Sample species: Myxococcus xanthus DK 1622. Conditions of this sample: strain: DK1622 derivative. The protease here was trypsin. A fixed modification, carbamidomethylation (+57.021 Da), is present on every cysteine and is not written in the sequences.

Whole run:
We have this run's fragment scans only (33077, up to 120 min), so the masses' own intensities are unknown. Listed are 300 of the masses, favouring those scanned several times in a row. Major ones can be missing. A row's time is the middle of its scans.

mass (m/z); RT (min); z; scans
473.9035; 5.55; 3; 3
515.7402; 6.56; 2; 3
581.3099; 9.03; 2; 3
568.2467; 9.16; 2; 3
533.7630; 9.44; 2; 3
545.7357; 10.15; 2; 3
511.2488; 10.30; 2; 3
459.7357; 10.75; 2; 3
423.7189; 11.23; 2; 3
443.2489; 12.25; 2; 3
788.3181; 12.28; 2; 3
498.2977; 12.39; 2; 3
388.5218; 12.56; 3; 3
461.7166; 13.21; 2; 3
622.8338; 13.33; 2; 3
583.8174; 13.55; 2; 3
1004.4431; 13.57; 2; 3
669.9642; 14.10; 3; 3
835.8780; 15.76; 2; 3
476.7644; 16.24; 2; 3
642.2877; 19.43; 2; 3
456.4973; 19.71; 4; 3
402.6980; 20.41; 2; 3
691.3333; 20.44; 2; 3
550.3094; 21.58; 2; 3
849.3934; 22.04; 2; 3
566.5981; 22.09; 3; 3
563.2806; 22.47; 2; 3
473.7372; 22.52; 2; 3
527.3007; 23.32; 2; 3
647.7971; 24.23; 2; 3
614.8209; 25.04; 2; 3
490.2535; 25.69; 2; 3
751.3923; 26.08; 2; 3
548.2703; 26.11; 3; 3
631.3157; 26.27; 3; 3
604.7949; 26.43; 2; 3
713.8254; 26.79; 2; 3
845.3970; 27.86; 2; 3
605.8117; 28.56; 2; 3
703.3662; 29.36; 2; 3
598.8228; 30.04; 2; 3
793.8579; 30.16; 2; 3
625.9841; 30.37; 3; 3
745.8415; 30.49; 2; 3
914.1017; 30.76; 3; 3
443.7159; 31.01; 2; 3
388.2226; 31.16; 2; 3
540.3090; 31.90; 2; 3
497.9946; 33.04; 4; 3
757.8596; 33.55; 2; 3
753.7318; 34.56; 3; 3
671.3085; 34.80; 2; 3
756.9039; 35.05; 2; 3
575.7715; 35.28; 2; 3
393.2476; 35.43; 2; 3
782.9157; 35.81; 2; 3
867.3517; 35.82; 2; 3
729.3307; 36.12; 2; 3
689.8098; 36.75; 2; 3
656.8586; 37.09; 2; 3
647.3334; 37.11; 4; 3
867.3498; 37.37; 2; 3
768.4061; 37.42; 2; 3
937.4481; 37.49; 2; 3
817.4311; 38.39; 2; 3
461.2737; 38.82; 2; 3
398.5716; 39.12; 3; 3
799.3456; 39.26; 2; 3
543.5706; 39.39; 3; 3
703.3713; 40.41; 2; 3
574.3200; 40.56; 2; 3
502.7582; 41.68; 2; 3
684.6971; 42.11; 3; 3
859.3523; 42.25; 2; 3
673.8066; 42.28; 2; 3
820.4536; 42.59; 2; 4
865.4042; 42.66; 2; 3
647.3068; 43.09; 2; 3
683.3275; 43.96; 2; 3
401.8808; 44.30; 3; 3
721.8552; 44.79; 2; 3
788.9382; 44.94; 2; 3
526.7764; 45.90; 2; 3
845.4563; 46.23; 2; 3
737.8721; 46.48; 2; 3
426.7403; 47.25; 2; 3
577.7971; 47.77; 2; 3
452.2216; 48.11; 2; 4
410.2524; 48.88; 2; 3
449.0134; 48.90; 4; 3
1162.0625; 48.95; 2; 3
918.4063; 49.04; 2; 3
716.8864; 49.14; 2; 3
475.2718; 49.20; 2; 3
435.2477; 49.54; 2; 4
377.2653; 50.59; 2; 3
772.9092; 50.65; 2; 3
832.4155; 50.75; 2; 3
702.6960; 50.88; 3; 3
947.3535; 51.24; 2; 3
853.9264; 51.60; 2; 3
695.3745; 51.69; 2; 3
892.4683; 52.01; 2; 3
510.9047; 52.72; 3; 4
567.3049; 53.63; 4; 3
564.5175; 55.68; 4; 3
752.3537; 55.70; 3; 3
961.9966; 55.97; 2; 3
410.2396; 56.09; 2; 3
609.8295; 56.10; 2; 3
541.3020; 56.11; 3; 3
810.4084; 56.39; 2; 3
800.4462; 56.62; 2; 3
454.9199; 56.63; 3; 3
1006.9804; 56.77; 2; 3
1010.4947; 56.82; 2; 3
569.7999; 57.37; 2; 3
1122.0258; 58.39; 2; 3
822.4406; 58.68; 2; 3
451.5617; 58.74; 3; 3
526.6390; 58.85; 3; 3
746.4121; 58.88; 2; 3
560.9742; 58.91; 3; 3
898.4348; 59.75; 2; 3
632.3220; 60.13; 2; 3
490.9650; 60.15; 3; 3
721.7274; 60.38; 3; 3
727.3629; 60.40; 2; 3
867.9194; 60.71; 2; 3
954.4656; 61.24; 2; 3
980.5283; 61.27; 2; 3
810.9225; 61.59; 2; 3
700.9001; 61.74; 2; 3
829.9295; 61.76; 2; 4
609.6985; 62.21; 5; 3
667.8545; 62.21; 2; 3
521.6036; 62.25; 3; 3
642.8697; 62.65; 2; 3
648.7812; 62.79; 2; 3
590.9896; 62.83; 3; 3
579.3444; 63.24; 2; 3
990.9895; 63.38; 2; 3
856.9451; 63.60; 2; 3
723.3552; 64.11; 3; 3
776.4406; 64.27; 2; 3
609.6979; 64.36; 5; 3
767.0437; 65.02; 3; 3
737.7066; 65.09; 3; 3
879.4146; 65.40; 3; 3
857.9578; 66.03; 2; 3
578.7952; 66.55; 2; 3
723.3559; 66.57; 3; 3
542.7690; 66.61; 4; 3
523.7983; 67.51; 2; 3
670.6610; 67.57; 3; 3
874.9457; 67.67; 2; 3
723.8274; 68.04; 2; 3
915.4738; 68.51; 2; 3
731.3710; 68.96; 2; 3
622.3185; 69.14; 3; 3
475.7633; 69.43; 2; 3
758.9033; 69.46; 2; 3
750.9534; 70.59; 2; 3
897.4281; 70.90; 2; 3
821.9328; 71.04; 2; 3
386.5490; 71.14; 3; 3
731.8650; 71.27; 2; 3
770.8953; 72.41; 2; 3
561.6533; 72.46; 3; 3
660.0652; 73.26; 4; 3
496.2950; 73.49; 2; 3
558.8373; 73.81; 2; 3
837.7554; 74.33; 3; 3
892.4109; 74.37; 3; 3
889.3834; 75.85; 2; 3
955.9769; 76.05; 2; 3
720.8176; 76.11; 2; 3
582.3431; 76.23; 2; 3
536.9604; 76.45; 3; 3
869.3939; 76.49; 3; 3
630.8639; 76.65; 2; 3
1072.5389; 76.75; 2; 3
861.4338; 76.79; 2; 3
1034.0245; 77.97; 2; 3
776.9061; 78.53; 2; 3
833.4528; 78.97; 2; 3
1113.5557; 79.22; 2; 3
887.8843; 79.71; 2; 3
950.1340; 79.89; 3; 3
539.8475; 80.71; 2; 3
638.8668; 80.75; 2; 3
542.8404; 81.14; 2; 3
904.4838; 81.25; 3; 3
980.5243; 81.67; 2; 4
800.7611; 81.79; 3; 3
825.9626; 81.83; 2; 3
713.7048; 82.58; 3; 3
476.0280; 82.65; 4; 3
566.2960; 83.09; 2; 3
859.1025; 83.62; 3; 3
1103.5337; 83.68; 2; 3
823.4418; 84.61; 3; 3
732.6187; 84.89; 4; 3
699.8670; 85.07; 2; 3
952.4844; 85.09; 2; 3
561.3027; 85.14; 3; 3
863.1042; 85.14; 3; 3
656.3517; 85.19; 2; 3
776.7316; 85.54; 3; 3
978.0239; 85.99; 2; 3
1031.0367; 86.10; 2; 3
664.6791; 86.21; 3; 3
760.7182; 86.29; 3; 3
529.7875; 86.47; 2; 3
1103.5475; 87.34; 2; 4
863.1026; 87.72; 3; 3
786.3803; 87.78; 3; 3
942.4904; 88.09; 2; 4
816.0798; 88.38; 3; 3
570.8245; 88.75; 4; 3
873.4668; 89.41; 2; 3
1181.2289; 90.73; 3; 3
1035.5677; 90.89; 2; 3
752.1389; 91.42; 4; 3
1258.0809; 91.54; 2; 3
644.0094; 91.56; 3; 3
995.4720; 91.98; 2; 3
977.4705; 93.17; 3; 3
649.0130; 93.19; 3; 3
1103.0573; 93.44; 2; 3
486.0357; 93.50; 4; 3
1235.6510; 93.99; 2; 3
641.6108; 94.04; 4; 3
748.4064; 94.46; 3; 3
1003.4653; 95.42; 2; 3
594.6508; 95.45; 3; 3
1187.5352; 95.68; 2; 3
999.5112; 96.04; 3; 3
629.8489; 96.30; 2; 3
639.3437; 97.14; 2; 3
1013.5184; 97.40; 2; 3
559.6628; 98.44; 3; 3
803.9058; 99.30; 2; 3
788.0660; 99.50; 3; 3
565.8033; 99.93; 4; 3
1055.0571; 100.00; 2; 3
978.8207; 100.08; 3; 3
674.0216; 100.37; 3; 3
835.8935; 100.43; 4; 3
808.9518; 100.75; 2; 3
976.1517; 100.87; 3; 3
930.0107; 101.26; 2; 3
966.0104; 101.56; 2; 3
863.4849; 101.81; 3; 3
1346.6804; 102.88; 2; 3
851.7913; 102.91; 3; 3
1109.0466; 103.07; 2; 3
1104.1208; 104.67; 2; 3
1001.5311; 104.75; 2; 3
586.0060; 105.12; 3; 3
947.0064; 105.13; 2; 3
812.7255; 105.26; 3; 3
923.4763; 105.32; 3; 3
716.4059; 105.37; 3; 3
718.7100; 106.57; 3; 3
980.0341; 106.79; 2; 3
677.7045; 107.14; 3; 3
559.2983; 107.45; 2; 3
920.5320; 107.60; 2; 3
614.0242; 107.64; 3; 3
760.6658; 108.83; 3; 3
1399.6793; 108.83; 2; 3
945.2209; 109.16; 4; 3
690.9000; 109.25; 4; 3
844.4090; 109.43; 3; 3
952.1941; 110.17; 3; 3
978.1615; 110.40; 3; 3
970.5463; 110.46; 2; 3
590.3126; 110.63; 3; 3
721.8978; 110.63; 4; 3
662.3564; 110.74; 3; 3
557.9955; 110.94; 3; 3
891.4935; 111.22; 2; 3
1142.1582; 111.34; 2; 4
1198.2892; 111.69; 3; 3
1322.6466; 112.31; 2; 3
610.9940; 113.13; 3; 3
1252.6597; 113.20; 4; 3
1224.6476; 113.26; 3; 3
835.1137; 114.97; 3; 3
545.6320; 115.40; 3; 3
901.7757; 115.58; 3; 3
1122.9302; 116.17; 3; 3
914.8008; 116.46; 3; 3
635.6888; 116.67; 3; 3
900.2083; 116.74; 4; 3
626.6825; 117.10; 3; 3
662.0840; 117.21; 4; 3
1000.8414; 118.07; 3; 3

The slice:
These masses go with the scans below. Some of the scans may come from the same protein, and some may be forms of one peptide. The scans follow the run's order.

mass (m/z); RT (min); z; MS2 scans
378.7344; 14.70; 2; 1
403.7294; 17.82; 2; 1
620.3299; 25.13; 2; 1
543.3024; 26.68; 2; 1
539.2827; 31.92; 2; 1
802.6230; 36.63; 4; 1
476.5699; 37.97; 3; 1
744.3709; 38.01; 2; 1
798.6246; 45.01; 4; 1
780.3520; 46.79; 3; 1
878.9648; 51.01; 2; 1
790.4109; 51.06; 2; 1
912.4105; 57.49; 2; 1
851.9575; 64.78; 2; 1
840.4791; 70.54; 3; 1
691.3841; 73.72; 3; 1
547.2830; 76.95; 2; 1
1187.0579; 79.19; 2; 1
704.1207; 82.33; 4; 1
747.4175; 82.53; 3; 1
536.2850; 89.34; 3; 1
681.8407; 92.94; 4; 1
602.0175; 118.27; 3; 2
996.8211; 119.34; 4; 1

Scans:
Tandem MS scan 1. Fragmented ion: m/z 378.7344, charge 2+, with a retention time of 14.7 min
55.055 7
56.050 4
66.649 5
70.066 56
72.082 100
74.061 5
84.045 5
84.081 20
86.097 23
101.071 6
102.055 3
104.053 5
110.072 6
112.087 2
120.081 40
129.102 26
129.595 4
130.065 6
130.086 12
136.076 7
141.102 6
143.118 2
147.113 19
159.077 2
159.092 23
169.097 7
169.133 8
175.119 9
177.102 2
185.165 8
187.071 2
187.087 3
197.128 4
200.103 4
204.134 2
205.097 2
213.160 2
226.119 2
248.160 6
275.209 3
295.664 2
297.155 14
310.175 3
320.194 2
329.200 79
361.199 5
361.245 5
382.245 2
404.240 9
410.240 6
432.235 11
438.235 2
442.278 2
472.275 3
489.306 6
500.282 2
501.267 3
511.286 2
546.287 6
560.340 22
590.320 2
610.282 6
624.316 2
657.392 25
Leading candidate: VPAQLTK 99%
Source protein: AsmA family protein (MXAN_0182, Q1DFV8)
Annotated peaks: 70.066 immonium P, 72.082 immonium V, 74.061 immonium T, 84.045 immonium Q-NH3, 84.081 immonium K-NH3, 86.097 immonium L/I, 101.071 immonium Q, 129.102 y1-H2O, 130.086 y1-NH3, 141.102 int(PA-CO), 147.113 y1, 169.097 int(PA), 169.133 a2, 197.128 b2, 200.103 int(AQ), 248.160 y2, 297.155 int(PAQ), 320.194 y6-H2O²⁺, 329.200 y6²⁺, 361.245 y3, 410.240 int(PAQL), 472.275 y4-NH3, 489.306 y4, 511.286 int(PAQLT), 560.340 y5, 657.392 y6

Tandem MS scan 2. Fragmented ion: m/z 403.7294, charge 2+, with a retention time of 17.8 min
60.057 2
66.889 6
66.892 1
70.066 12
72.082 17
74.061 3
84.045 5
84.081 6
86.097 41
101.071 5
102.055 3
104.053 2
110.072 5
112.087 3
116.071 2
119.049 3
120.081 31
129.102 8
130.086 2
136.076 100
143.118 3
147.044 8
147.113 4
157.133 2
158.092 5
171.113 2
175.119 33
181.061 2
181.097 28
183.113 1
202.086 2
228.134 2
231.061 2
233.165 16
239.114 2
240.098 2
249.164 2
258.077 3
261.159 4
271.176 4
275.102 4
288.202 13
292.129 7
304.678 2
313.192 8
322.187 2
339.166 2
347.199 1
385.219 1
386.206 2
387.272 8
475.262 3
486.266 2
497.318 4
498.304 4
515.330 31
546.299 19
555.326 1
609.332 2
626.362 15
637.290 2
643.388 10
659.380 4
Leading candidate: FLAATGAR 45%; else FLAQTAR 10%; else none of these 45%
Source protein: Ribosomal RNA small subunit methyltransferase A (rsmA, Q1DAP2), if the peptide is right
Annotated peaks (first sequence): 74.061 immonium T, 86.097 immonium L/I, 112.087 immonium R-NH3, 120.081 immonium F, 158.092 y1-NH3, 175.119 y1, 233.165 a2, 261.159 b2, 385.219 b4-H2O, 475.262 y5, 486.266 b5-H2O, 546.299 y6, 659.380 y7

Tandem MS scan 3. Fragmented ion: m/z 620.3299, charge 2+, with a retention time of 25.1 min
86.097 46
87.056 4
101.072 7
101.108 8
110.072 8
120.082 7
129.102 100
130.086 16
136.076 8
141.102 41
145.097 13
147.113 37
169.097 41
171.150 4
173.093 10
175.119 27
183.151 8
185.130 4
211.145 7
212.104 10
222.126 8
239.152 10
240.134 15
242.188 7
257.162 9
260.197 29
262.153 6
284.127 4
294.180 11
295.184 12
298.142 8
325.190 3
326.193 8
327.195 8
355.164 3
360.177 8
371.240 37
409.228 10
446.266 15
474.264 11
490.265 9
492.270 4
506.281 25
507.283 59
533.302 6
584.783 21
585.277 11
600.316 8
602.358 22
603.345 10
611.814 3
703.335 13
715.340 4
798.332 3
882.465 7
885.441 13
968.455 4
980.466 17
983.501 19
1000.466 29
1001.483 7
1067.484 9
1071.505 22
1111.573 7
Leading candidate: KQTTTFSADLK 99%
Source protein: AsmA family protein (MXAN_0182, Q1DFV8)
Annotated peaks: 86.097 immonium L/I, 101.072 immonium Q, 101.108 a1, 120.082 immonium F, 129.102 y1-H2O, 130.086 y1-NH3, 147.113 y1, 239.152 b2-H2O, 240.134 b2-NH3, 242.188 y2-H2O, 257.162 b2, 260.197 y2, 446.266 y4, 533.302 y5, 611.814 p-NH3²⁺, 882.465 y8, 980.466 b9, 983.501 y9, 1111.573 y10

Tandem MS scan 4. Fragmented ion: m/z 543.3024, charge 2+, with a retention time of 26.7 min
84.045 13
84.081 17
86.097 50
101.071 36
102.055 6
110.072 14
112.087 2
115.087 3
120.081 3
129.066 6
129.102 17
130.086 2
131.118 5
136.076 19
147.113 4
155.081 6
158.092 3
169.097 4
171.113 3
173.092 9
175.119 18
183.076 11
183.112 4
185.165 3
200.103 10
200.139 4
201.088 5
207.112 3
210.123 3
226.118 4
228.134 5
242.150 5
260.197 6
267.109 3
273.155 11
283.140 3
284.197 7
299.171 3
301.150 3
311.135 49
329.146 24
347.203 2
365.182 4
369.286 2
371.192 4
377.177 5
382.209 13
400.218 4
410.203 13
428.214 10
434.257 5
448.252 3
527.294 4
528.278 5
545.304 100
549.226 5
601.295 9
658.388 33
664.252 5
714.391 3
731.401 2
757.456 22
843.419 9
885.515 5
Leading candidate: EAQVIPTATR 99%
Source protein: Orotidine 5'-phosphate decarboxylase (pyrF, P24220)
Annotated peaks: 84.045 immonium E-H2O, 86.097 immonium L/I, 101.071 immonium Q, 102.055 a1, 112.087 immonium R-NH3, 158.092 y1-NH3, 173.092 a2, 175.119 y1, 183.076 b2-H2O, 200.103 int(AQ), 200.139 int(QV-CO), 201.088 b2, 228.134 int(QV), 273.155 y5²⁺, 299.171 int(AQV), 301.150 a3, 311.135 b3-H2O, 329.146 b3, 347.203 y3, 371.192 int(PTAT), 400.218 a4, 410.203 b4-H2O, 428.214 b4, 434.257 y8-H2O²⁺, 448.252 y4, 527.294 y5-H2O, 528.278 y5-NH3, 545.304 y5, 658.388 y6, 757.456 y7, 885.515 y8

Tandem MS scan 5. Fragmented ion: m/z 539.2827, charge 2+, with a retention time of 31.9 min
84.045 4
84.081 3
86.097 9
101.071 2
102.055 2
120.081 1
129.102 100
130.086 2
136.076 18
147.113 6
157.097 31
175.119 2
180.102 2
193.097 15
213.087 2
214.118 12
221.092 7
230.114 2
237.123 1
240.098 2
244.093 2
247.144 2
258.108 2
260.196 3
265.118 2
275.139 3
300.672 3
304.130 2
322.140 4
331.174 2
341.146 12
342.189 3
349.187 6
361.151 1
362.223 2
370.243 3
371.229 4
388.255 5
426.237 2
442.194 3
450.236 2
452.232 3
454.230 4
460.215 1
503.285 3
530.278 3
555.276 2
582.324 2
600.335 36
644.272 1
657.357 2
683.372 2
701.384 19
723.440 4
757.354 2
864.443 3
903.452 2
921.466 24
Leading candidate: GVGYTPDQLK 99%
Source protein: AsmA family protein (MXAN_0182, Q1DFV8)
Annotated peaks: 84.045 immonium Q-NH3, 84.081 immonium K-NH3, 86.097 immonium L/I, 101.071 immonium Q, 129.102 a2, 130.086 y1-NH3, 136.076 immonium Y, 147.113 y1, 157.097 b2, 193.097 int(GY-CO), 213.087 int(PD), 214.118 b3, 221.092 int(GY), 237.123 int(YT-CO), 244.093 int(DQ), 260.196 y2, 265.118 int(YT), 300.672 y5²⁺, 304.130 int(GYT-H2O), 322.140 int(GYT), 341.146 int(PDQ), 342.189 y6-H2O²⁺, 370.243 y3-H2O, 371.229 y3-NH3, 388.255 y3, 442.194 int(TPDQ), 452.232 y8-H2O²⁺, 454.230 int(PDQL), 460.215 b5-H2O, 503.285 y4, 530.278 p-H2O²⁺, 582.324 y5-H2O, 600.335 y5, 683.372 y6-H2O, 701.384 y6, 864.443 y7, 903.452 y8-H2O, 921.466 y8

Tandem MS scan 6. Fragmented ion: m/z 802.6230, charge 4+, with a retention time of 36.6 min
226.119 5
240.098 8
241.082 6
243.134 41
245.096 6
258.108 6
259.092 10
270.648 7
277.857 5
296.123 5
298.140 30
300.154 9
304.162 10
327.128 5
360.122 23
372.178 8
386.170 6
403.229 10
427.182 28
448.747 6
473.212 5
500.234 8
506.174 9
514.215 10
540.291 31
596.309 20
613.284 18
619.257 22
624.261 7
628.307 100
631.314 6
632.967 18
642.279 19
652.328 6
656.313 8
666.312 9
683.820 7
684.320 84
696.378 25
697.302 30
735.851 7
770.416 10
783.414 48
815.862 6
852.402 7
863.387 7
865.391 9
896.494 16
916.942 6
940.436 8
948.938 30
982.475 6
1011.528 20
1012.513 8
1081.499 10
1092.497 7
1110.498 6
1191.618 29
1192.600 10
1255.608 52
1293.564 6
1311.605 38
Leading candidate: LEEQQPKEEEAPAEESQPM[Oxidation]DLSGVHVER 99%
Source protein: AsmA family protein (MXAN_0182, Q1DFV8)
Annotated peaks: 226.119 int(QP), 240.098 int(EQ-H2O), 241.082 int(EE-H2O), 243.134 b2, 245.096 int(PM[Oxidation]), 258.108 int(EQ), 259.092 int(EE), 270.648 y4²⁺, 298.140 int(EAP), 304.162 y2, 360.122 int(PM[Oxidation]D), 372.178 b3, 386.170 int(EQQ), 403.229 y3, 427.182 int(EEAP), 448.747 y8²⁺, 500.234 b4, 514.215 int(PAEES), 540.291 y4, 596.309 y11-CH4SO²⁺, 613.284 int(PKEEE), 628.307 y11²⁺, 632.967 y17³⁺, 656.313 b11²⁺, 683.820 y12-NH3²⁺, 684.320 int(PKEEEA), 696.378 y6, 735.851 y13²⁺, 783.414 y7, 896.494 y8, 916.942 y17-CH4SO²⁺, 940.436 y17-NH3²⁺, 948.938 y17²⁺, 982.475 b8, 1011.528 y9, 1191.618 y11-CH4SO, 1255.608 y11, 1311.605 b11

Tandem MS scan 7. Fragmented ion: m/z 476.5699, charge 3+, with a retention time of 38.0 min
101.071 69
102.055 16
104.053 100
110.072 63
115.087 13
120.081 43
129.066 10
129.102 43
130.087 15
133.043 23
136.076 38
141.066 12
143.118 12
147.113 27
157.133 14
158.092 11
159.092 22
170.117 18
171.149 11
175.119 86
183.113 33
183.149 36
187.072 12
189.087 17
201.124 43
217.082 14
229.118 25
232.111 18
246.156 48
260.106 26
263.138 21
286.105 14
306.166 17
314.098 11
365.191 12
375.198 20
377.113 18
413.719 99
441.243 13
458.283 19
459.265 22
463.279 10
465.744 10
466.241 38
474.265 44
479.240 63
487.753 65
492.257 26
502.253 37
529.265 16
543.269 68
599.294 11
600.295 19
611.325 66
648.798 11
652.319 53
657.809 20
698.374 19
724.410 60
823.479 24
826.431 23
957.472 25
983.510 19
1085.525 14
Leading candidate: LDSECVLHVEAR 99%
Source protein: DnaK family protein (MXAN_6605, Q1CY00)
Annotated peaks: 102.055 immonium E, 110.072 immonium H, 133.043 immonium C(cam), 158.092 y1-NH3, 175.119 y1, 201.124 a2, 229.118 b2, 246.156 y2, 306.166 y5²⁺, 375.198 y3, 377.113 int(SEC), 474.265 y4, 492.257 y8²⁺, 600.295 y10²⁺, 611.325 y5, 648.798 y11-H2O²⁺, 657.809 y11²⁺, 724.410 y6, 823.479 y7, 983.510 y8

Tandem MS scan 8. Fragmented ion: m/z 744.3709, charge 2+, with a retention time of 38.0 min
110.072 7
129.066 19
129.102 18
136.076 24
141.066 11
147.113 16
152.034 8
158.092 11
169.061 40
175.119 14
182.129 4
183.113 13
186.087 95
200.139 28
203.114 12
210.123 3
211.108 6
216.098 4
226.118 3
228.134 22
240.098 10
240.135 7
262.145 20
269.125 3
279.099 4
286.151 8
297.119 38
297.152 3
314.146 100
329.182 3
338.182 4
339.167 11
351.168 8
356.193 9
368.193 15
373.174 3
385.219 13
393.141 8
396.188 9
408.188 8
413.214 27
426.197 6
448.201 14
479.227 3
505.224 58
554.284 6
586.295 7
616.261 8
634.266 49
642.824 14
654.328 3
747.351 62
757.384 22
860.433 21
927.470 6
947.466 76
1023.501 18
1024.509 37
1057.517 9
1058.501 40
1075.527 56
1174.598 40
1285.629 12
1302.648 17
Leading candidate: GQQVQSIIEGGEDK 99%
Source protein: AsmA family protein (MXAN_0182, Q1DFV8)
Annotated peaks: 129.102 y1-H2O, 147.113 y1, 158.092 a2, 169.061 b2-NH3, 186.087 b2, 200.139 int(QV-CO), 216.098 int(QS), 228.134 int(QV), 286.151 a3, 297.119 b3-NH3, 314.146 b3, 329.182 int(QSI), 356.193 int(QQV), 373.174 y3-H2O, 385.219 a4, 396.188 b4-NH3, 413.214 b4, 448.201 y4, 505.224 y5, 616.261 y6-H2O, 634.266 y6, 642.824 y12-H2O²⁺, 747.351 y7, 860.433 y8, 947.466 y9, 1023.501 b10-NH3, 1057.517 y10-H2O, 1058.501 y10-NH3, 1075.527 y10, 1174.598 y11, 1285.629 y12-NH3, 1302.648 y12

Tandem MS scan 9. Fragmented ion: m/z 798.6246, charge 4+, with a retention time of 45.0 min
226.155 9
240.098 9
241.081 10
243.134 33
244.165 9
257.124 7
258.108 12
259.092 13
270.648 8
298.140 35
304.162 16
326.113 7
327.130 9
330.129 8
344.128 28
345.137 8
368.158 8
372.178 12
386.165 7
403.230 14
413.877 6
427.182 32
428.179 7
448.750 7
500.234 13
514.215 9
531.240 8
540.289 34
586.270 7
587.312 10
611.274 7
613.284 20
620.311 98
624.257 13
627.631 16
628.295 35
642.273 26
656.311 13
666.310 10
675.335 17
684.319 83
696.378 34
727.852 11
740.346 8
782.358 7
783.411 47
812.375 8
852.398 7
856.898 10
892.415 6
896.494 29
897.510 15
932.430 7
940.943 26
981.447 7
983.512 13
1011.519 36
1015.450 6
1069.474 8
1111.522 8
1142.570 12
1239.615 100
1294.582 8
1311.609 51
Relative to scan 6, this peptide measures about 15.99 Da lighter. The peaks in common include scan 6's y3, y4, y4²⁺, y6, y7, y8, y8²⁺ and y9. Moved by the same mass, divided by the ion's charge: that scan's y11 to 1239.615, y11²⁺ to 620.311, y13²⁺ to 727.852, y17²⁺ to 940.943, y17³⁺ to 627.631.
Leading candidate: LEEQQPKEEEAPAEESQPMDLSGVHVER 99%
Source protein: AsmA family protein (MXAN_0182, Q1DFV8)
Annotated peaks: 226.155 int(PK), 240.098 int(EQ-H2O), 241.081 int(EE-H2O), 243.134 b2, 257.124 int(QQ), 258.108 int(EQ), 259.092 int(EE), 270.648 y4²⁺, 298.140 int(EAP), 304.162 y2, 330.129 int(EEA), 344.128 int(PMD), 368.158 int(EQQ-H2O), 372.178 b3, 386.165 int(EQQ), 403.230 y3, 413.877 y11³⁺, 427.182 int(EEAP), 448.750 y8²⁺, 500.234 b4, 514.215 int(PAEES), 540.289 y4, 613.284 int(PKEEE), 620.311 y11²⁺, 627.631 y17³⁺, 628.295 b5, 642.273 int(PAEESQ), 656.311 b11²⁺, 675.335 y12-H2O²⁺, 684.319 int(PKEEEA), 696.378 y6, 727.852 y13²⁺, 740.346 b13²⁺, 783.411 y7, 856.898 y15²⁺, 892.415 y16²⁺, 896.494 y8, 932.430 y17-NH3²⁺, 940.943 y17²⁺, 1011.519 y9, 1111.522 b9, 1142.570 y10, 1239.615 y11, 1294.582 b11-NH3, 1311.609 b11

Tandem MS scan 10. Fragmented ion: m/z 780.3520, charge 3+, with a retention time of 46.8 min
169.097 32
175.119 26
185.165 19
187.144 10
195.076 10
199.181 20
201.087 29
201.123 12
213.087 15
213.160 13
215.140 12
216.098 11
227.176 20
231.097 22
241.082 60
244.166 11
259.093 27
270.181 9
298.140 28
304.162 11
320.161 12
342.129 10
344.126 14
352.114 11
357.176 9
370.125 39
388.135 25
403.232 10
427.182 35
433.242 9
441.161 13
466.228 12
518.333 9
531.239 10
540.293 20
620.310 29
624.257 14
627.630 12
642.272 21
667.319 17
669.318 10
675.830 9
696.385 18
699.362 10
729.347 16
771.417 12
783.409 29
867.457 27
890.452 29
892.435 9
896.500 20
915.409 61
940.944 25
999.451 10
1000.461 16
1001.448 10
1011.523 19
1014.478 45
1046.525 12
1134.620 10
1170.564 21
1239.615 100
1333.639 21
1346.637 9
Against scan 9, this peptide measures about 852.44 Da lighter. The peaks in common include scan 9's y4, y6, y7, y8, y9, y11, y11²⁺ and y17²⁺. Moved by the same mass: scan 9's b9 to 259.093 (b2 here).
Leading candidate: EEEAPAEESQPMDLSGVHVER 99%
Source protein: AsmA family protein (MXAN_0182, Q1DFV8)
Annotated peaks: 169.097 int(AP), 175.119 y1, 201.087 int(EA), 201.123 int(LS), 216.098 int(SQ), 231.097 a2, 241.082 b2-H2O, 259.093 b2, 298.140 int(EAP), 304.162 y2, 344.126 int(PMD), 370.125 b3-H2O, 388.135 b3, 403.232 y3, 427.182 int(EEAP), 441.161 b4-H2O, 540.293 y4, 620.310 y11²⁺, 642.272 int(PAEESQ), 675.830 y12-NH3²⁺, 696.385 y6, 783.409 y7, 896.500 y8, 940.944 y17²⁺, 1011.523 y9, 1239.615 y11

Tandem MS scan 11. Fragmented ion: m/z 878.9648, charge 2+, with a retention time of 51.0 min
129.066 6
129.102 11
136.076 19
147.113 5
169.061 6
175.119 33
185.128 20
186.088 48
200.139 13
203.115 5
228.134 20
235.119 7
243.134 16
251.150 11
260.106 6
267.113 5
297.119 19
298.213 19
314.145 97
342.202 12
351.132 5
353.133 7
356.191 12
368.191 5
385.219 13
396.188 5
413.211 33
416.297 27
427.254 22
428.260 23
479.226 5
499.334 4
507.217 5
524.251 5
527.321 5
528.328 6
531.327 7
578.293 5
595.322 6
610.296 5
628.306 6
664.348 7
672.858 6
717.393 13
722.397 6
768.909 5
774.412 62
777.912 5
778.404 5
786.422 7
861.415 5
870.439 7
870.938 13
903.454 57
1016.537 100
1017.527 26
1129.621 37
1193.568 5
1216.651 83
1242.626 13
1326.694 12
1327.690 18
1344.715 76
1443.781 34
Relative to scan 8, the neutral mass is about 269.19 Da heavier. The peaks in common include scan 8's b2, b3 and b4. Moved by the same mass: that scan's y1 to 416.297 (y3 here), y4 to 717.393 (y6 here), y5 to 774.412 (y7 here), y6 to 903.454 (y8 here), y7 to 1016.537 (y9 here).
Leading candidate: GQQVQSIIEGGEDKLR 99%
Source protein: AsmA family protein (MXAN_0182, Q1DFV8)
Annotated peaks: 169.061 b2-NH3, 175.119 y1, 186.088 b2, 200.139 int(QV-CO), 228.134 int(QV), 243.134 int(IE), 297.119 b3-NH3, 314.145 b3, 356.191 int(QQV), 385.219 a4, 396.188 b4-NH3, 413.211 b4, 416.297 y3, 524.251 b5-NH3, 531.327 y4, 610.296 b6-H2O, 628.306 b6, 664.348 y12-NH3²⁺, 672.858 y12²⁺, 717.393 y6, 722.397 y13²⁺, 774.412 y7, 777.912 y14-NH3²⁺, 786.422 y14²⁺, 870.439 p-NH3²⁺, 870.938 p-NH3²⁺ iso1, 903.454 y8, 1016.537 y9, 1129.621 y10, 1216.651 y11, 1326.694 y12-H2O, 1327.690 y12-NH3, 1344.715 y12, 1443.781 y13

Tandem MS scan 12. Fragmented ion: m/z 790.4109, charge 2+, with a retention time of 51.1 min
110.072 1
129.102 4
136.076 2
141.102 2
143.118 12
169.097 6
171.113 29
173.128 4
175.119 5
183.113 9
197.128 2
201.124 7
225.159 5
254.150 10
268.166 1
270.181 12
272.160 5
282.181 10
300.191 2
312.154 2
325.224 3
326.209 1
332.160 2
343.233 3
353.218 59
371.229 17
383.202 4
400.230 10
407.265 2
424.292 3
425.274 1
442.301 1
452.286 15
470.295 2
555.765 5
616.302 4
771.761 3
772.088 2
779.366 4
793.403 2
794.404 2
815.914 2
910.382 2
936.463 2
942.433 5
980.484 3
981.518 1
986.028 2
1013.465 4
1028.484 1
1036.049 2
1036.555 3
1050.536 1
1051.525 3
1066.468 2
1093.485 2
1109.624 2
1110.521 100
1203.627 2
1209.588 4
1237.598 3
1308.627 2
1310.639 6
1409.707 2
Leading candidate: AVVTVPAYYSEPQR 99%
Source protein: DnaK family protein (MXAN_6605, Q1CY00)
Annotated peaks: 136.076 immonium Y, 141.102 int(PA-CO), 143.118 a2, 169.097 int(PA), 171.113 b2, 173.128 int(VT-CO), 175.119 y1, 183.113 int(VT-H2O), 197.128 int(VP), 201.124 int(VT), 268.166 int(VPA), 270.181 b3, 282.181 int(VVT-H2O), 300.191 int(VVT), 332.160 int(PAY), 343.233 a4, 353.218 b4-H2O, 371.229 b4, 383.202 y3-NH3, 400.230 y3, 442.301 a5, 452.286 b5-H2O, 470.295 b5, 555.765 y9²⁺, 616.302 y5, 779.366 y6, 942.433 y7, 1013.465 y8, 1093.485 y9-NH3, 1110.521 y9, 1209.588 y10, 1310.639 y11, 1409.707 y12

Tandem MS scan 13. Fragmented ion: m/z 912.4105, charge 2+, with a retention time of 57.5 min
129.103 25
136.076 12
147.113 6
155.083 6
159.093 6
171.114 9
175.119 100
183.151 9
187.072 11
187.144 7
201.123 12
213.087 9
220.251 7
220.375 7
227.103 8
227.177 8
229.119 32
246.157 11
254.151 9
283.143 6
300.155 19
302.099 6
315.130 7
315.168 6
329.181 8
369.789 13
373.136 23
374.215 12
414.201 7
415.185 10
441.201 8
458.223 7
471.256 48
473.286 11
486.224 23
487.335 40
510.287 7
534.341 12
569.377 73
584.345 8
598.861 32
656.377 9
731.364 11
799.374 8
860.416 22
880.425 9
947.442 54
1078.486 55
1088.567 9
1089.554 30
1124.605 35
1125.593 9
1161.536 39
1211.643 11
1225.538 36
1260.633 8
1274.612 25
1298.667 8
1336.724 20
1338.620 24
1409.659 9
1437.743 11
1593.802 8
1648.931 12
Leading candidate: LDADALM[Oxidation]MSEEEVQAR 99%
Source protein: AsmA family protein (MXAN_0182, Q1DFV8)
Annotated peaks: 175.119 y1, 201.123 a2, 229.119 b2, 246.157 y2, 300.155 b3, 302.099 int(DAD), 373.136 int(DADA), 374.215 y3, 415.185 b4, 458.223 a5, 473.286 y4, 486.224 b5, 731.364 y6, 860.416 y7, 947.442 y8, 1078.486 y9, 1225.538 y10, 1274.612 y11-CH4SO, 1338.620 y11, 1409.659 y12

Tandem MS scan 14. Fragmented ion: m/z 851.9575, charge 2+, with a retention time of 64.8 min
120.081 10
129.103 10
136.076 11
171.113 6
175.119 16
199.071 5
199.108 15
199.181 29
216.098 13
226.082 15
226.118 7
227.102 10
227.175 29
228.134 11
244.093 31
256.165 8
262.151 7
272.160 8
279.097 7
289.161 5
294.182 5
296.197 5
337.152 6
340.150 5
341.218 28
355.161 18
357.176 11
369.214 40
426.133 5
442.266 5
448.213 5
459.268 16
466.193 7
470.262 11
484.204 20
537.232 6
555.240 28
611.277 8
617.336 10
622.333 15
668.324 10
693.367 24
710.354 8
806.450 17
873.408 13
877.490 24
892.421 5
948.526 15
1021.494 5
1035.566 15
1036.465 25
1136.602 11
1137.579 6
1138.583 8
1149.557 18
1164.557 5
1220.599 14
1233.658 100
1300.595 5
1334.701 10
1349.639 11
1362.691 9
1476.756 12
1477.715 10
Leading candidate: ILNEPTSAALAYGLNR 99%
Source protein: DnaK family protein (MXAN_6605, Q1CY00)
Annotated peaks: 136.076 immonium Y, 171.113 int(GL), 175.119 y1, 199.108 int(PT), 199.181 a2, 216.098 int(NE-CO), 226.082 int(NE-H2O), 227.102 int(EP), 227.175 b2, 228.134 int(LN), 244.093 int(NE), 256.165 int(AAL), 289.161 y2, 341.218 b3, 357.176 int(LNE), 442.266 a4, 459.268 y4, 470.262 b4, 617.336 y12²⁺, 622.333 y5, 693.367 y6, 806.450 y7, 877.490 y8, 948.526 y9, 1035.566 y10, 1136.602 y11, 1233.658 y12, 1362.691 y13, 1476.756 y14

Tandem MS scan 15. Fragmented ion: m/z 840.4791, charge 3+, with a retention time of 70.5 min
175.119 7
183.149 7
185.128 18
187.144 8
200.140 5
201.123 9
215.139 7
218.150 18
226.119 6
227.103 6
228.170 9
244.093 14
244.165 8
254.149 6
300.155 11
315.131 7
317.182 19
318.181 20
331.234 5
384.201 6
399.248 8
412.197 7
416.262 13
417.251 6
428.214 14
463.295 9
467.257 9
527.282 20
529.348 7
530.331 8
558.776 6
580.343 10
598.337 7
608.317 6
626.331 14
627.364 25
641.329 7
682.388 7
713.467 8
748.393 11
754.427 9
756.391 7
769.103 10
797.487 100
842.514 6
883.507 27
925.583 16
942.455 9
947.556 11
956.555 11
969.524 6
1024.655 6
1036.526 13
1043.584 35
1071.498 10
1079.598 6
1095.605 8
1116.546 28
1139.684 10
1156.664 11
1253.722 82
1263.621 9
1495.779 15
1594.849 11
Leading candidate: LTGPAWKPEVTSLDVKPAVAQIAK 90%
Source protein: AsmA family protein (MXAN_0182, Q1DFV8)
Annotated peaks: 187.144 a2, 200.140 y2-H2O, 201.123 y2-NH3, 215.139 b2, 218.150 y2, 226.119 int(GPA), 244.165 a3, 254.149 b3-H2O, 331.234 y3, 399.248 y8²⁺, 412.197 int(GPAW), 463.295 y9²⁺, 530.331 y5, 580.343 int(PAVAQI), 598.337 a6, 608.317 b6-H2O, 626.331 b6, 748.393 b14²⁺, 754.427 b7, 769.103 y22³⁺, 797.487 y8, 883.507 y17²⁺, 925.583 y9, 947.556 y18²⁺, 1024.655 y10, 1079.598 b10, 1139.684 y11, 1495.779 b14, 1594.849 b15
Looks chimeric with: VAFVFPGQGSQAVGMGK, 2+, precursor 840.43. Ions: 318.181 b3, 417.251 b4, 1116.546 y12, 1263.621 y13

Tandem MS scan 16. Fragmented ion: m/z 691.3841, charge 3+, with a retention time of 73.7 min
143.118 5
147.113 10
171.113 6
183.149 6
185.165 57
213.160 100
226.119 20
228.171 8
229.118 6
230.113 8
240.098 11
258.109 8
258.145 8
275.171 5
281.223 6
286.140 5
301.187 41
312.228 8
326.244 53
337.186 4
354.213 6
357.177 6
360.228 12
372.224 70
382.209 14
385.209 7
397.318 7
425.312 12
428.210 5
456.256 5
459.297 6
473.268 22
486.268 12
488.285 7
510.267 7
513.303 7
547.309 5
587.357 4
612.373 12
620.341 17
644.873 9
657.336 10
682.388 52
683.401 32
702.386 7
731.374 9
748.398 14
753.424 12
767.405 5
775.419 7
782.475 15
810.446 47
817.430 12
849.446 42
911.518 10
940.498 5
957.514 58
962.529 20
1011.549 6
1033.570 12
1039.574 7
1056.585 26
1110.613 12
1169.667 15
Leading candidate: VKVEGVAVEQALTQFTPQK 99%
Source protein: AsmA family protein (MXAN_0182, Q1DFV8)
Annotated peaks: 147.113 y1, 228.171 b2, 258.145 y2-NH3, 275.171 y2, 286.140 int(VEG), 354.213 y3-H2O, 357.177 int(VEQ), 372.224 y3, 385.209 int(VEGV), 473.268 y4, 513.303 b5, 612.373 b6, 620.341 y5, 731.374 y6-NH3, 748.398 y6, 782.475 b8, 849.446 y7, 911.518 b9, 962.529 y8, 1033.570 y9, 1039.574 b10, 1110.613 b11
Looks chimeric with: IVIVFGAPVGQPGK, 2+, precursor 691.41. Ions: 213.160 b2, 301.187 y3, 326.244 b3, 425.312 b4, 486.268 y5, 682.388 y7, 753.424 y8, 810.446 y9, 957.514 y10, 1056.585 y11, 1169.667 y12

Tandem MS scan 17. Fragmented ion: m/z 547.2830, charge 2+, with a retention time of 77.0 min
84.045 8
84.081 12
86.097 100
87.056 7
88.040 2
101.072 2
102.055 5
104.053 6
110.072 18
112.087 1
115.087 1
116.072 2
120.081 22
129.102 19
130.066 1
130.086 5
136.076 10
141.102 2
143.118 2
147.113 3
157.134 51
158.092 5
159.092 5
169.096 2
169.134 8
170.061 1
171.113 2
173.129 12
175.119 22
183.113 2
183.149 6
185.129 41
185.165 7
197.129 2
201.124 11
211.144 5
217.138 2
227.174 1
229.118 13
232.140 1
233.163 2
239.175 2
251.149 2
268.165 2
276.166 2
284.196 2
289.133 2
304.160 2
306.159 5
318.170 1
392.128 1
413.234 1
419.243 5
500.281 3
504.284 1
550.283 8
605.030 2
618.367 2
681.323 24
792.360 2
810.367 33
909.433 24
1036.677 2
Leading candidate: ALVEMMLMR 99%
Source protein: DnaK family protein (MXAN_6605, Q1CY00)
Annotated peaks: 84.045 immonium E-H2O, 86.097 immonium L/I, 102.055 immonium E, 104.053 immonium M, 112.087 immonium R-NH3, 157.134 a2, 158.092 y1-NH3, 175.119 y1, 185.129 b2, 201.124 int(VE-CO), 229.118 int(VE), 284.196 b3, 289.133 y2-NH3, 306.159 y2, 392.128 int(EMM), 413.234 b4, 419.243 y3, 550.283 y4, 681.323 y5, 792.360 y6-H2O, 810.367 y6, 909.433 y7

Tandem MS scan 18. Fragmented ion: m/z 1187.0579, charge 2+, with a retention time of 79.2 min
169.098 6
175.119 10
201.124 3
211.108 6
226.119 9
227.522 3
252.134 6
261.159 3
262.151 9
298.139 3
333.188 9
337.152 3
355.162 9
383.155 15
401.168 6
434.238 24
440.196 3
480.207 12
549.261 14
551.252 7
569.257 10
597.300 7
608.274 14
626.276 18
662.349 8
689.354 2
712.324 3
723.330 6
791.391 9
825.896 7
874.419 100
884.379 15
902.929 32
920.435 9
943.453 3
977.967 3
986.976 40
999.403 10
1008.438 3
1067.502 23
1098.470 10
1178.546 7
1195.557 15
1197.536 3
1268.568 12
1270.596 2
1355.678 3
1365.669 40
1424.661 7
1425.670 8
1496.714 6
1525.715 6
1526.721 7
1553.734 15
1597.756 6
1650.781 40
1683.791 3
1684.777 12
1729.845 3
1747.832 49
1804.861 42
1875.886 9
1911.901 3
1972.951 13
Leading candidate: EVGDPAGPPGMGLQFEELDTASR 99%
Source protein: DnaK family protein (MXAN_6605, Q1CY00)
Annotated peaks: 169.098 int(PA), 175.119 y1, 201.124 a2, 211.108 b2-H2O, 226.119 int(PAG), 252.134 int(GPP), 262.151 y2, 333.188 y3, 383.155 b4-H2O, 401.168 b4, 434.238 y4, 440.196 int(PPGMG), 480.207 b5-H2O, 549.261 y5, 551.252 b6-H2O, 569.257 b6, 608.274 b7-H2O, 626.276 b7, 662.349 y6, 723.330 b8, 791.391 y7, 825.896 y15²⁺, 874.419 y16²⁺, 902.929 y17²⁺, 920.435 y8, 977.967 y19-H2O²⁺, 986.976 y19²⁺, 1008.438 b11, 1067.502 y9, 1178.546 b13, 1195.557 y10, 1365.669 y12, 1496.714 y13, 1553.734 y14, 1650.781 y15, 1729.845 y16-H2O, 1747.832 y16, 1804.861 y17, 1875.886 y18, 1972.951 y19

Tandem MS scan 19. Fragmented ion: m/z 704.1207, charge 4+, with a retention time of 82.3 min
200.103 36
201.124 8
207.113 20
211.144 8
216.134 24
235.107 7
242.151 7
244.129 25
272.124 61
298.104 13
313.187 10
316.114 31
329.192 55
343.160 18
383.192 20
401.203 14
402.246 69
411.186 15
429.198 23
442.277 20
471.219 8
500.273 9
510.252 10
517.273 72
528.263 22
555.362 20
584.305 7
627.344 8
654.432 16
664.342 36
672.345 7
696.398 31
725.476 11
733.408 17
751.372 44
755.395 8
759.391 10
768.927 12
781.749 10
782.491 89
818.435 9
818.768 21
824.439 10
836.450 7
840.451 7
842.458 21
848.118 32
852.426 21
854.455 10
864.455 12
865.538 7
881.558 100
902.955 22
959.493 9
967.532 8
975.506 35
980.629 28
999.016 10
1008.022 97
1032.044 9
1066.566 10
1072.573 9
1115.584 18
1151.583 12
Leading candidate: DGVAQLSKPLTWARPEAELSFDGGIR 99%
Source protein: AsmA family protein (MXAN_0182, Q1DFV8)
Annotated peaks: 200.103 int(AQ), 201.124 int(LS), 207.113 int(SF-CO), 211.144 int(PL), 216.134 int(SK), 235.107 int(SF), 242.151 int(QL), 244.129 a3, 272.124 b3, 313.187 int(AQL), 343.160 b4, 401.203 int(AELS), 402.246 y4, 471.219 b5, 517.273 y5, 584.305 b6, 664.342 y6, 672.345 y18³⁺, 751.372 y7, 759.391 y14²⁺, 781.749 y21³⁺, 824.439 y22³⁺, 848.118 y23³⁺, 852.426 y15²⁺, 864.455 y8, 902.955 y16²⁺, 959.493 y17²⁺, 975.506 b18²⁺, 999.016 y18-H2O²⁺, 1008.022 y18²⁺, 1032.044 b19²⁺, 1066.566 b20-H2O²⁺, 1115.584 y20²⁺
Looks chimeric with: EADLVVGAVLIPGR, 2+, precursor 704.91. Ions: 316.114 b3, 329.192 y3, 429.198 b4, 442.277 y4, 528.263 b5, 555.362 y5, 654.432 y6, 755.395 b8, 782.491 y8, 881.558 y9, 980.629 y10

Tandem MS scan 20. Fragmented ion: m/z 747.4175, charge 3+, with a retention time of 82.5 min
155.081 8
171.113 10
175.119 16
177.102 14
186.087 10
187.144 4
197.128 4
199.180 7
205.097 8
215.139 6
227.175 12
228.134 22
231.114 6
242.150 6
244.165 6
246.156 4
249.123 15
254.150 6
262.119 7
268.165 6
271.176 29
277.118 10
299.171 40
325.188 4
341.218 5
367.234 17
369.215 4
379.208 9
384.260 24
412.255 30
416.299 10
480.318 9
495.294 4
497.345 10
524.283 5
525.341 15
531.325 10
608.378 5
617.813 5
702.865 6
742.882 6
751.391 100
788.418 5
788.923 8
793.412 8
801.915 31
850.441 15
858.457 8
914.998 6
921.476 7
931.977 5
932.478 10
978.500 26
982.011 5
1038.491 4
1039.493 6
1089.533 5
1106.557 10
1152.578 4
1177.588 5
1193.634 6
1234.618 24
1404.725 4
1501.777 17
Leading candidate: LGGALLLTPGIGAQGAGFDDLKR 99%
Source protein: Orotidine 5'-phosphate decarboxylase (pyrF, P24220)
Annotated peaks: 155.081 int(PG), 171.113 b2, 175.119 y1, 177.102 int(GF-CO), 186.087 int(QG), 187.144 int(LT-CO), 197.128 int(LT-H2O), 199.180 int(LL-CO), 205.097 int(GF), 215.139 int(LT), 227.175 int(LL), 228.134 b3, 242.150 int(GAL), 268.165 int(PGI), 271.176 a4, 299.171 b4, 325.188 int(PGIG), 369.215 int(LTPG), 384.260 a5, 412.255 b5, 416.299 y3, 497.345 a6, 524.283 int(PGIGAQ), 525.341 b6, 531.325 y4, 617.813 y12²⁺, 702.865 y14²⁺, 742.882 y15-NH3²⁺, 751.391 y15²⁺, 801.915 y16²⁺, 850.441 y7, 858.457 y17²⁺, 914.998 y18²⁺, 921.476 y8, 978.500 y9, 1089.533 y10-NH3, 1106.557 y10, 1177.588 y11, 1234.618 y12, 1404.725 y14, 1501.777 y15

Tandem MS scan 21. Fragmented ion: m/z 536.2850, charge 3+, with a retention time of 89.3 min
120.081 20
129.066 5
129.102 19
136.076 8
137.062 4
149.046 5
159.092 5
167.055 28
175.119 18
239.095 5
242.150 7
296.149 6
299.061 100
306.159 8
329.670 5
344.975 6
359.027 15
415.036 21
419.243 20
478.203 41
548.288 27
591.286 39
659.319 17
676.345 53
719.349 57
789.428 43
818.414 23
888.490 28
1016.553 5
Leading candidate: HGPEGLQVLQELMR 99%
Source protein: Orotidine 5'-phosphate decarboxylase (pyrF, P24220)
Annotated peaks: 175.119 y1, 242.150 int(LQ), 296.149 b6²⁺, 306.159 y2, 329.670 y5-H2O²⁺, 419.243 y3, 478.203 b5, 548.288 y4, 591.286 b6, 659.319 y5-NH3, 676.345 y5, 719.349 b7, 789.428 y6, 818.414 b8, 888.490 y7, 1016.553 y8

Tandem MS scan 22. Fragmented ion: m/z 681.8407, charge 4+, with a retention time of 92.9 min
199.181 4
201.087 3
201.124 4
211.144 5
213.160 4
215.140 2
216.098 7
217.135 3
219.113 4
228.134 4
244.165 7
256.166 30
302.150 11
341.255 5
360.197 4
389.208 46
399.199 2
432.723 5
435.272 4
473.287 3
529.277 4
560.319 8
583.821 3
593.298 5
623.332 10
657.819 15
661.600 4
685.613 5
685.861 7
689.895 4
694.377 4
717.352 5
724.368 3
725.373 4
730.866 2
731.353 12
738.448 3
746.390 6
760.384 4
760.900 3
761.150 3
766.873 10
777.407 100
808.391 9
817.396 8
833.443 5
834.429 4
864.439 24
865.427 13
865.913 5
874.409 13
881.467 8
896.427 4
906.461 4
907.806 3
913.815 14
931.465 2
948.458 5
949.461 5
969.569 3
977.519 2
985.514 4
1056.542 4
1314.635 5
Leading candidate: LKHESVGSFAEEFATNLSPGGMFIR 99%
Source protein: DnaK family protein (MXAN_6605, Q1CY00)
Annotated peaks: 201.087 int(AE), 201.124 int(LS), 216.098 int(TN), 219.113 int(FA), 228.134 int(NL), 389.208 y7²⁺, 432.723 y8²⁺, 435.272 y3, 593.298 b11²⁺, 623.332 y5, 657.819 b12²⁺, 731.353 b13²⁺, 760.384 y7-NH3, 766.873 b14²⁺, 777.407 y7, 808.391 b15-H2O²⁺, 817.396 b15²⁺, 864.439 y8, 874.409 b16²⁺, 977.519 y9, 985.514 b9, 1056.542 b10, 1314.635 b12

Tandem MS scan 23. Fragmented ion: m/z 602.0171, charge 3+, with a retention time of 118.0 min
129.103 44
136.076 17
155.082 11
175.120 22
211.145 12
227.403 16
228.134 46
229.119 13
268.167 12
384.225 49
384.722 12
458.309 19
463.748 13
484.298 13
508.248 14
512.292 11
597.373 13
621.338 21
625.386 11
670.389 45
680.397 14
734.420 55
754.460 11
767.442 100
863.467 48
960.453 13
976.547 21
Leading candidate: IDLAPLGPFLPPDIGLR 90%
Source protein: AsmA family protein (MXAN_0182, Q1DFV8)
Annotated peaks: 175.120 y1, 229.119 b2, 268.167 int(PLG), 384.225 y7²⁺, 458.309 y4, 670.389 y6, 680.397 b7, 767.442 y7

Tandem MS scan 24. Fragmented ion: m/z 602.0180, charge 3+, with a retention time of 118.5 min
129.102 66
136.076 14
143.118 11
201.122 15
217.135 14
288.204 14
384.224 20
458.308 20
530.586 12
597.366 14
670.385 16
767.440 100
The same precursor as scan 23. Shared peaks include scan 23's y4, y6, y7 and y7²⁺.
Leading candidate: IDLAPLGPFLPPDIGLR 90%
Source protein: AsmA family protein (MXAN_0182, Q1DFV8)
Annotated peaks: 201.122 a2, 288.204 y2, 384.224 y7²⁺, 458.308 y4, 670.385 y6, 767.440 y7

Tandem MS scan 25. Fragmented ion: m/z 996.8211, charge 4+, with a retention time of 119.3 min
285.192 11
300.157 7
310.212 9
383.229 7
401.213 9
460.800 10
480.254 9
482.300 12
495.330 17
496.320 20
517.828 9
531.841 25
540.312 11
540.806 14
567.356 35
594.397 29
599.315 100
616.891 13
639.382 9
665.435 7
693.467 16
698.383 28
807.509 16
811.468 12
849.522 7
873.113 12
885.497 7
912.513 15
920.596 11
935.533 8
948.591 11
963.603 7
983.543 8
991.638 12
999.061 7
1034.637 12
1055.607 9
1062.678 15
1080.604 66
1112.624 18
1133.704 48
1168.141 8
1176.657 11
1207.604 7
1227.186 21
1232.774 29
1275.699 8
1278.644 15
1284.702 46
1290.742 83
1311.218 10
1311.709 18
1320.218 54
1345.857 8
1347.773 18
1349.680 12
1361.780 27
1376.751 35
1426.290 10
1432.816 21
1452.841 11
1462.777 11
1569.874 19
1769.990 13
Leading candidate: VGKPLVVNLAAAVLADTQNLQVSLHAAPLPATLVPTPER 99%
Source protein: AsmA family protein (MXAN_0182, Q1DFV8)
Annotated peaks: 285.192 b3, 300.157 int(LAD), 310.212 int(PLV), 383.229 int(LPAT), 401.213 y3, 460.800 b9²⁺, 482.300 int(PATLV), 495.330 b5, 496.320 b10²⁺, 531.841 b11²⁺, 540.806 y10²⁺, 567.356 b12²⁺, 594.397 b6, 599.315 y5, 616.891 b13²⁺, 693.467 b7, 698.383 y6, 807.509 b8, 811.468 y7, 885.497 y17²⁺, 912.513 y8, 920.596 b9, 991.638 b10, 999.061 y19²⁺, 1055.607 y20²⁺, 1080.604 y10, 1112.624 y21²⁺, 1133.704 b12, 1168.141 y22-NH3²⁺, 1176.657 y22²⁺, 1227.186 y23²⁺, 1232.774 b13, 1275.699 y24-H2O²⁺, 1284.702 y24²⁺, 1290.742 y12, 1311.218 y25-H2O²⁺, 1311.709 y25-NH3²⁺, 1320.218 y25²⁺, 1345.857 b14, 1347.773 b27²⁺, 1361.780 y13, 1376.751 y26²⁺, 1426.290 y27²⁺, 1432.816 y14, 1452.841 b29²⁺, 1569.874 y15, 1769.990 y17

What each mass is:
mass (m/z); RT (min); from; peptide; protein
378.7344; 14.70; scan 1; VPAQLTK; AsmA family protein (Q1DFV8)
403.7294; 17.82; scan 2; FLAATGAR (only a guess); rsmA, if the peptide is right
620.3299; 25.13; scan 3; KQTTTFSADLK; AsmA family protein (Q1DFV8)
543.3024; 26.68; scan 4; EAQVIPTATR; pyrF
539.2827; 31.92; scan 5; GVGYTPDQLK; AsmA family protein (Q1DFV8)
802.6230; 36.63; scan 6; LEEQQPKEEEAPAEESQPM[Oxidation]DLSGVHVER; AsmA family protein (Q1DFV8)
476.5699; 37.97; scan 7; LDSECVLHVEAR; DnaK family protein (Q1CY00)
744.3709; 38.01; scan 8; GQQVQSIIEGGEDK; AsmA family protein (Q1DFV8)
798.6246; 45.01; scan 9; LEEQQPKEEEAPAEESQPMDLSGVHVER; AsmA family protein (Q1DFV8)
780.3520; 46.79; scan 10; EEEAPAEESQPMDLSGVHVER; AsmA family protein (Q1DFV8)
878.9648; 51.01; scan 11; GQQVQSIIEGGEDKLR; AsmA family protein (Q1DFV8)
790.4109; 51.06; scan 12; AVVTVPAYYSEPQR; DnaK family protein (Q1CY00)
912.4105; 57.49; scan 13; LDADALM[Oxidation]MSEEEVQAR; AsmA family protein (Q1DFV8)
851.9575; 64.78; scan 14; ILNEPTSAALAYGLNR; DnaK family protein (Q1CY00)
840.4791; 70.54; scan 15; LTGPAWKPEVTSLDVKPAVAQIAK; AsmA family protein (Q1DFV8)
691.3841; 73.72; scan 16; VKVEGVAVEQALTQFTPQK; AsmA family protein (Q1DFV8)
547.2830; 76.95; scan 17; ALVEMMLMR; DnaK family protein (Q1CY00)
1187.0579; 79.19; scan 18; EVGDPAGPPGMGLQFEELDTASR; DnaK family protein (Q1CY00)
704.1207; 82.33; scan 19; DGVAQLSKPLTWARPEAELSFDGGIR; AsmA family protein (Q1DFV8)
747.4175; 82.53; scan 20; LGGALLLTPGIGAQGAGFDDLKR; pyrF
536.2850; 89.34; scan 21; HGPEGLQVLQELMR; pyrF
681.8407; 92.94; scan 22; LKHESVGSFAEEFATNLSPGGMFIR; DnaK family protein (Q1CY00)
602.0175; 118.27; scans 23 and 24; IDLAPLGPFLPPDIGLR; AsmA family protein (Q1DFV8)
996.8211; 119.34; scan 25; VGKPLVVNLAAAVLADTQNLQVSLHAAPLPATLVPTPER; AsmA family protein (Q1DFV8)

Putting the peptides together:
- Scans 1, 3, 5, 6, 8, 9, 10, 11, 13, 15, 16, 19, 23, 24 and 25: 13 peptides of AsmA family protein (MXAN_0182, Q1DFV8). These scans cover residues 143-170, 206-244, 252-268, 422-428, 523-533, 537-552, 639-657, 671-680, 740-765, 803-826 and 842-857 of its 900 residues.
- Scans 4, 20 and 21: 3 peptides of Orotidine 5'-phosphate decarboxylase (pyrF, P24220). These scans cover residues 72-85, 218-240 and 246-255 of its 288 residues.
- Scans 7, 12, 14, 17, 18 and 22: 6 peptides of DnaK family protein (MXAN_6605, Q1CY00). These scans cover residues 51-75, 110-141, 739-752, 769-784 and 1074-1085 of its 1146 residues.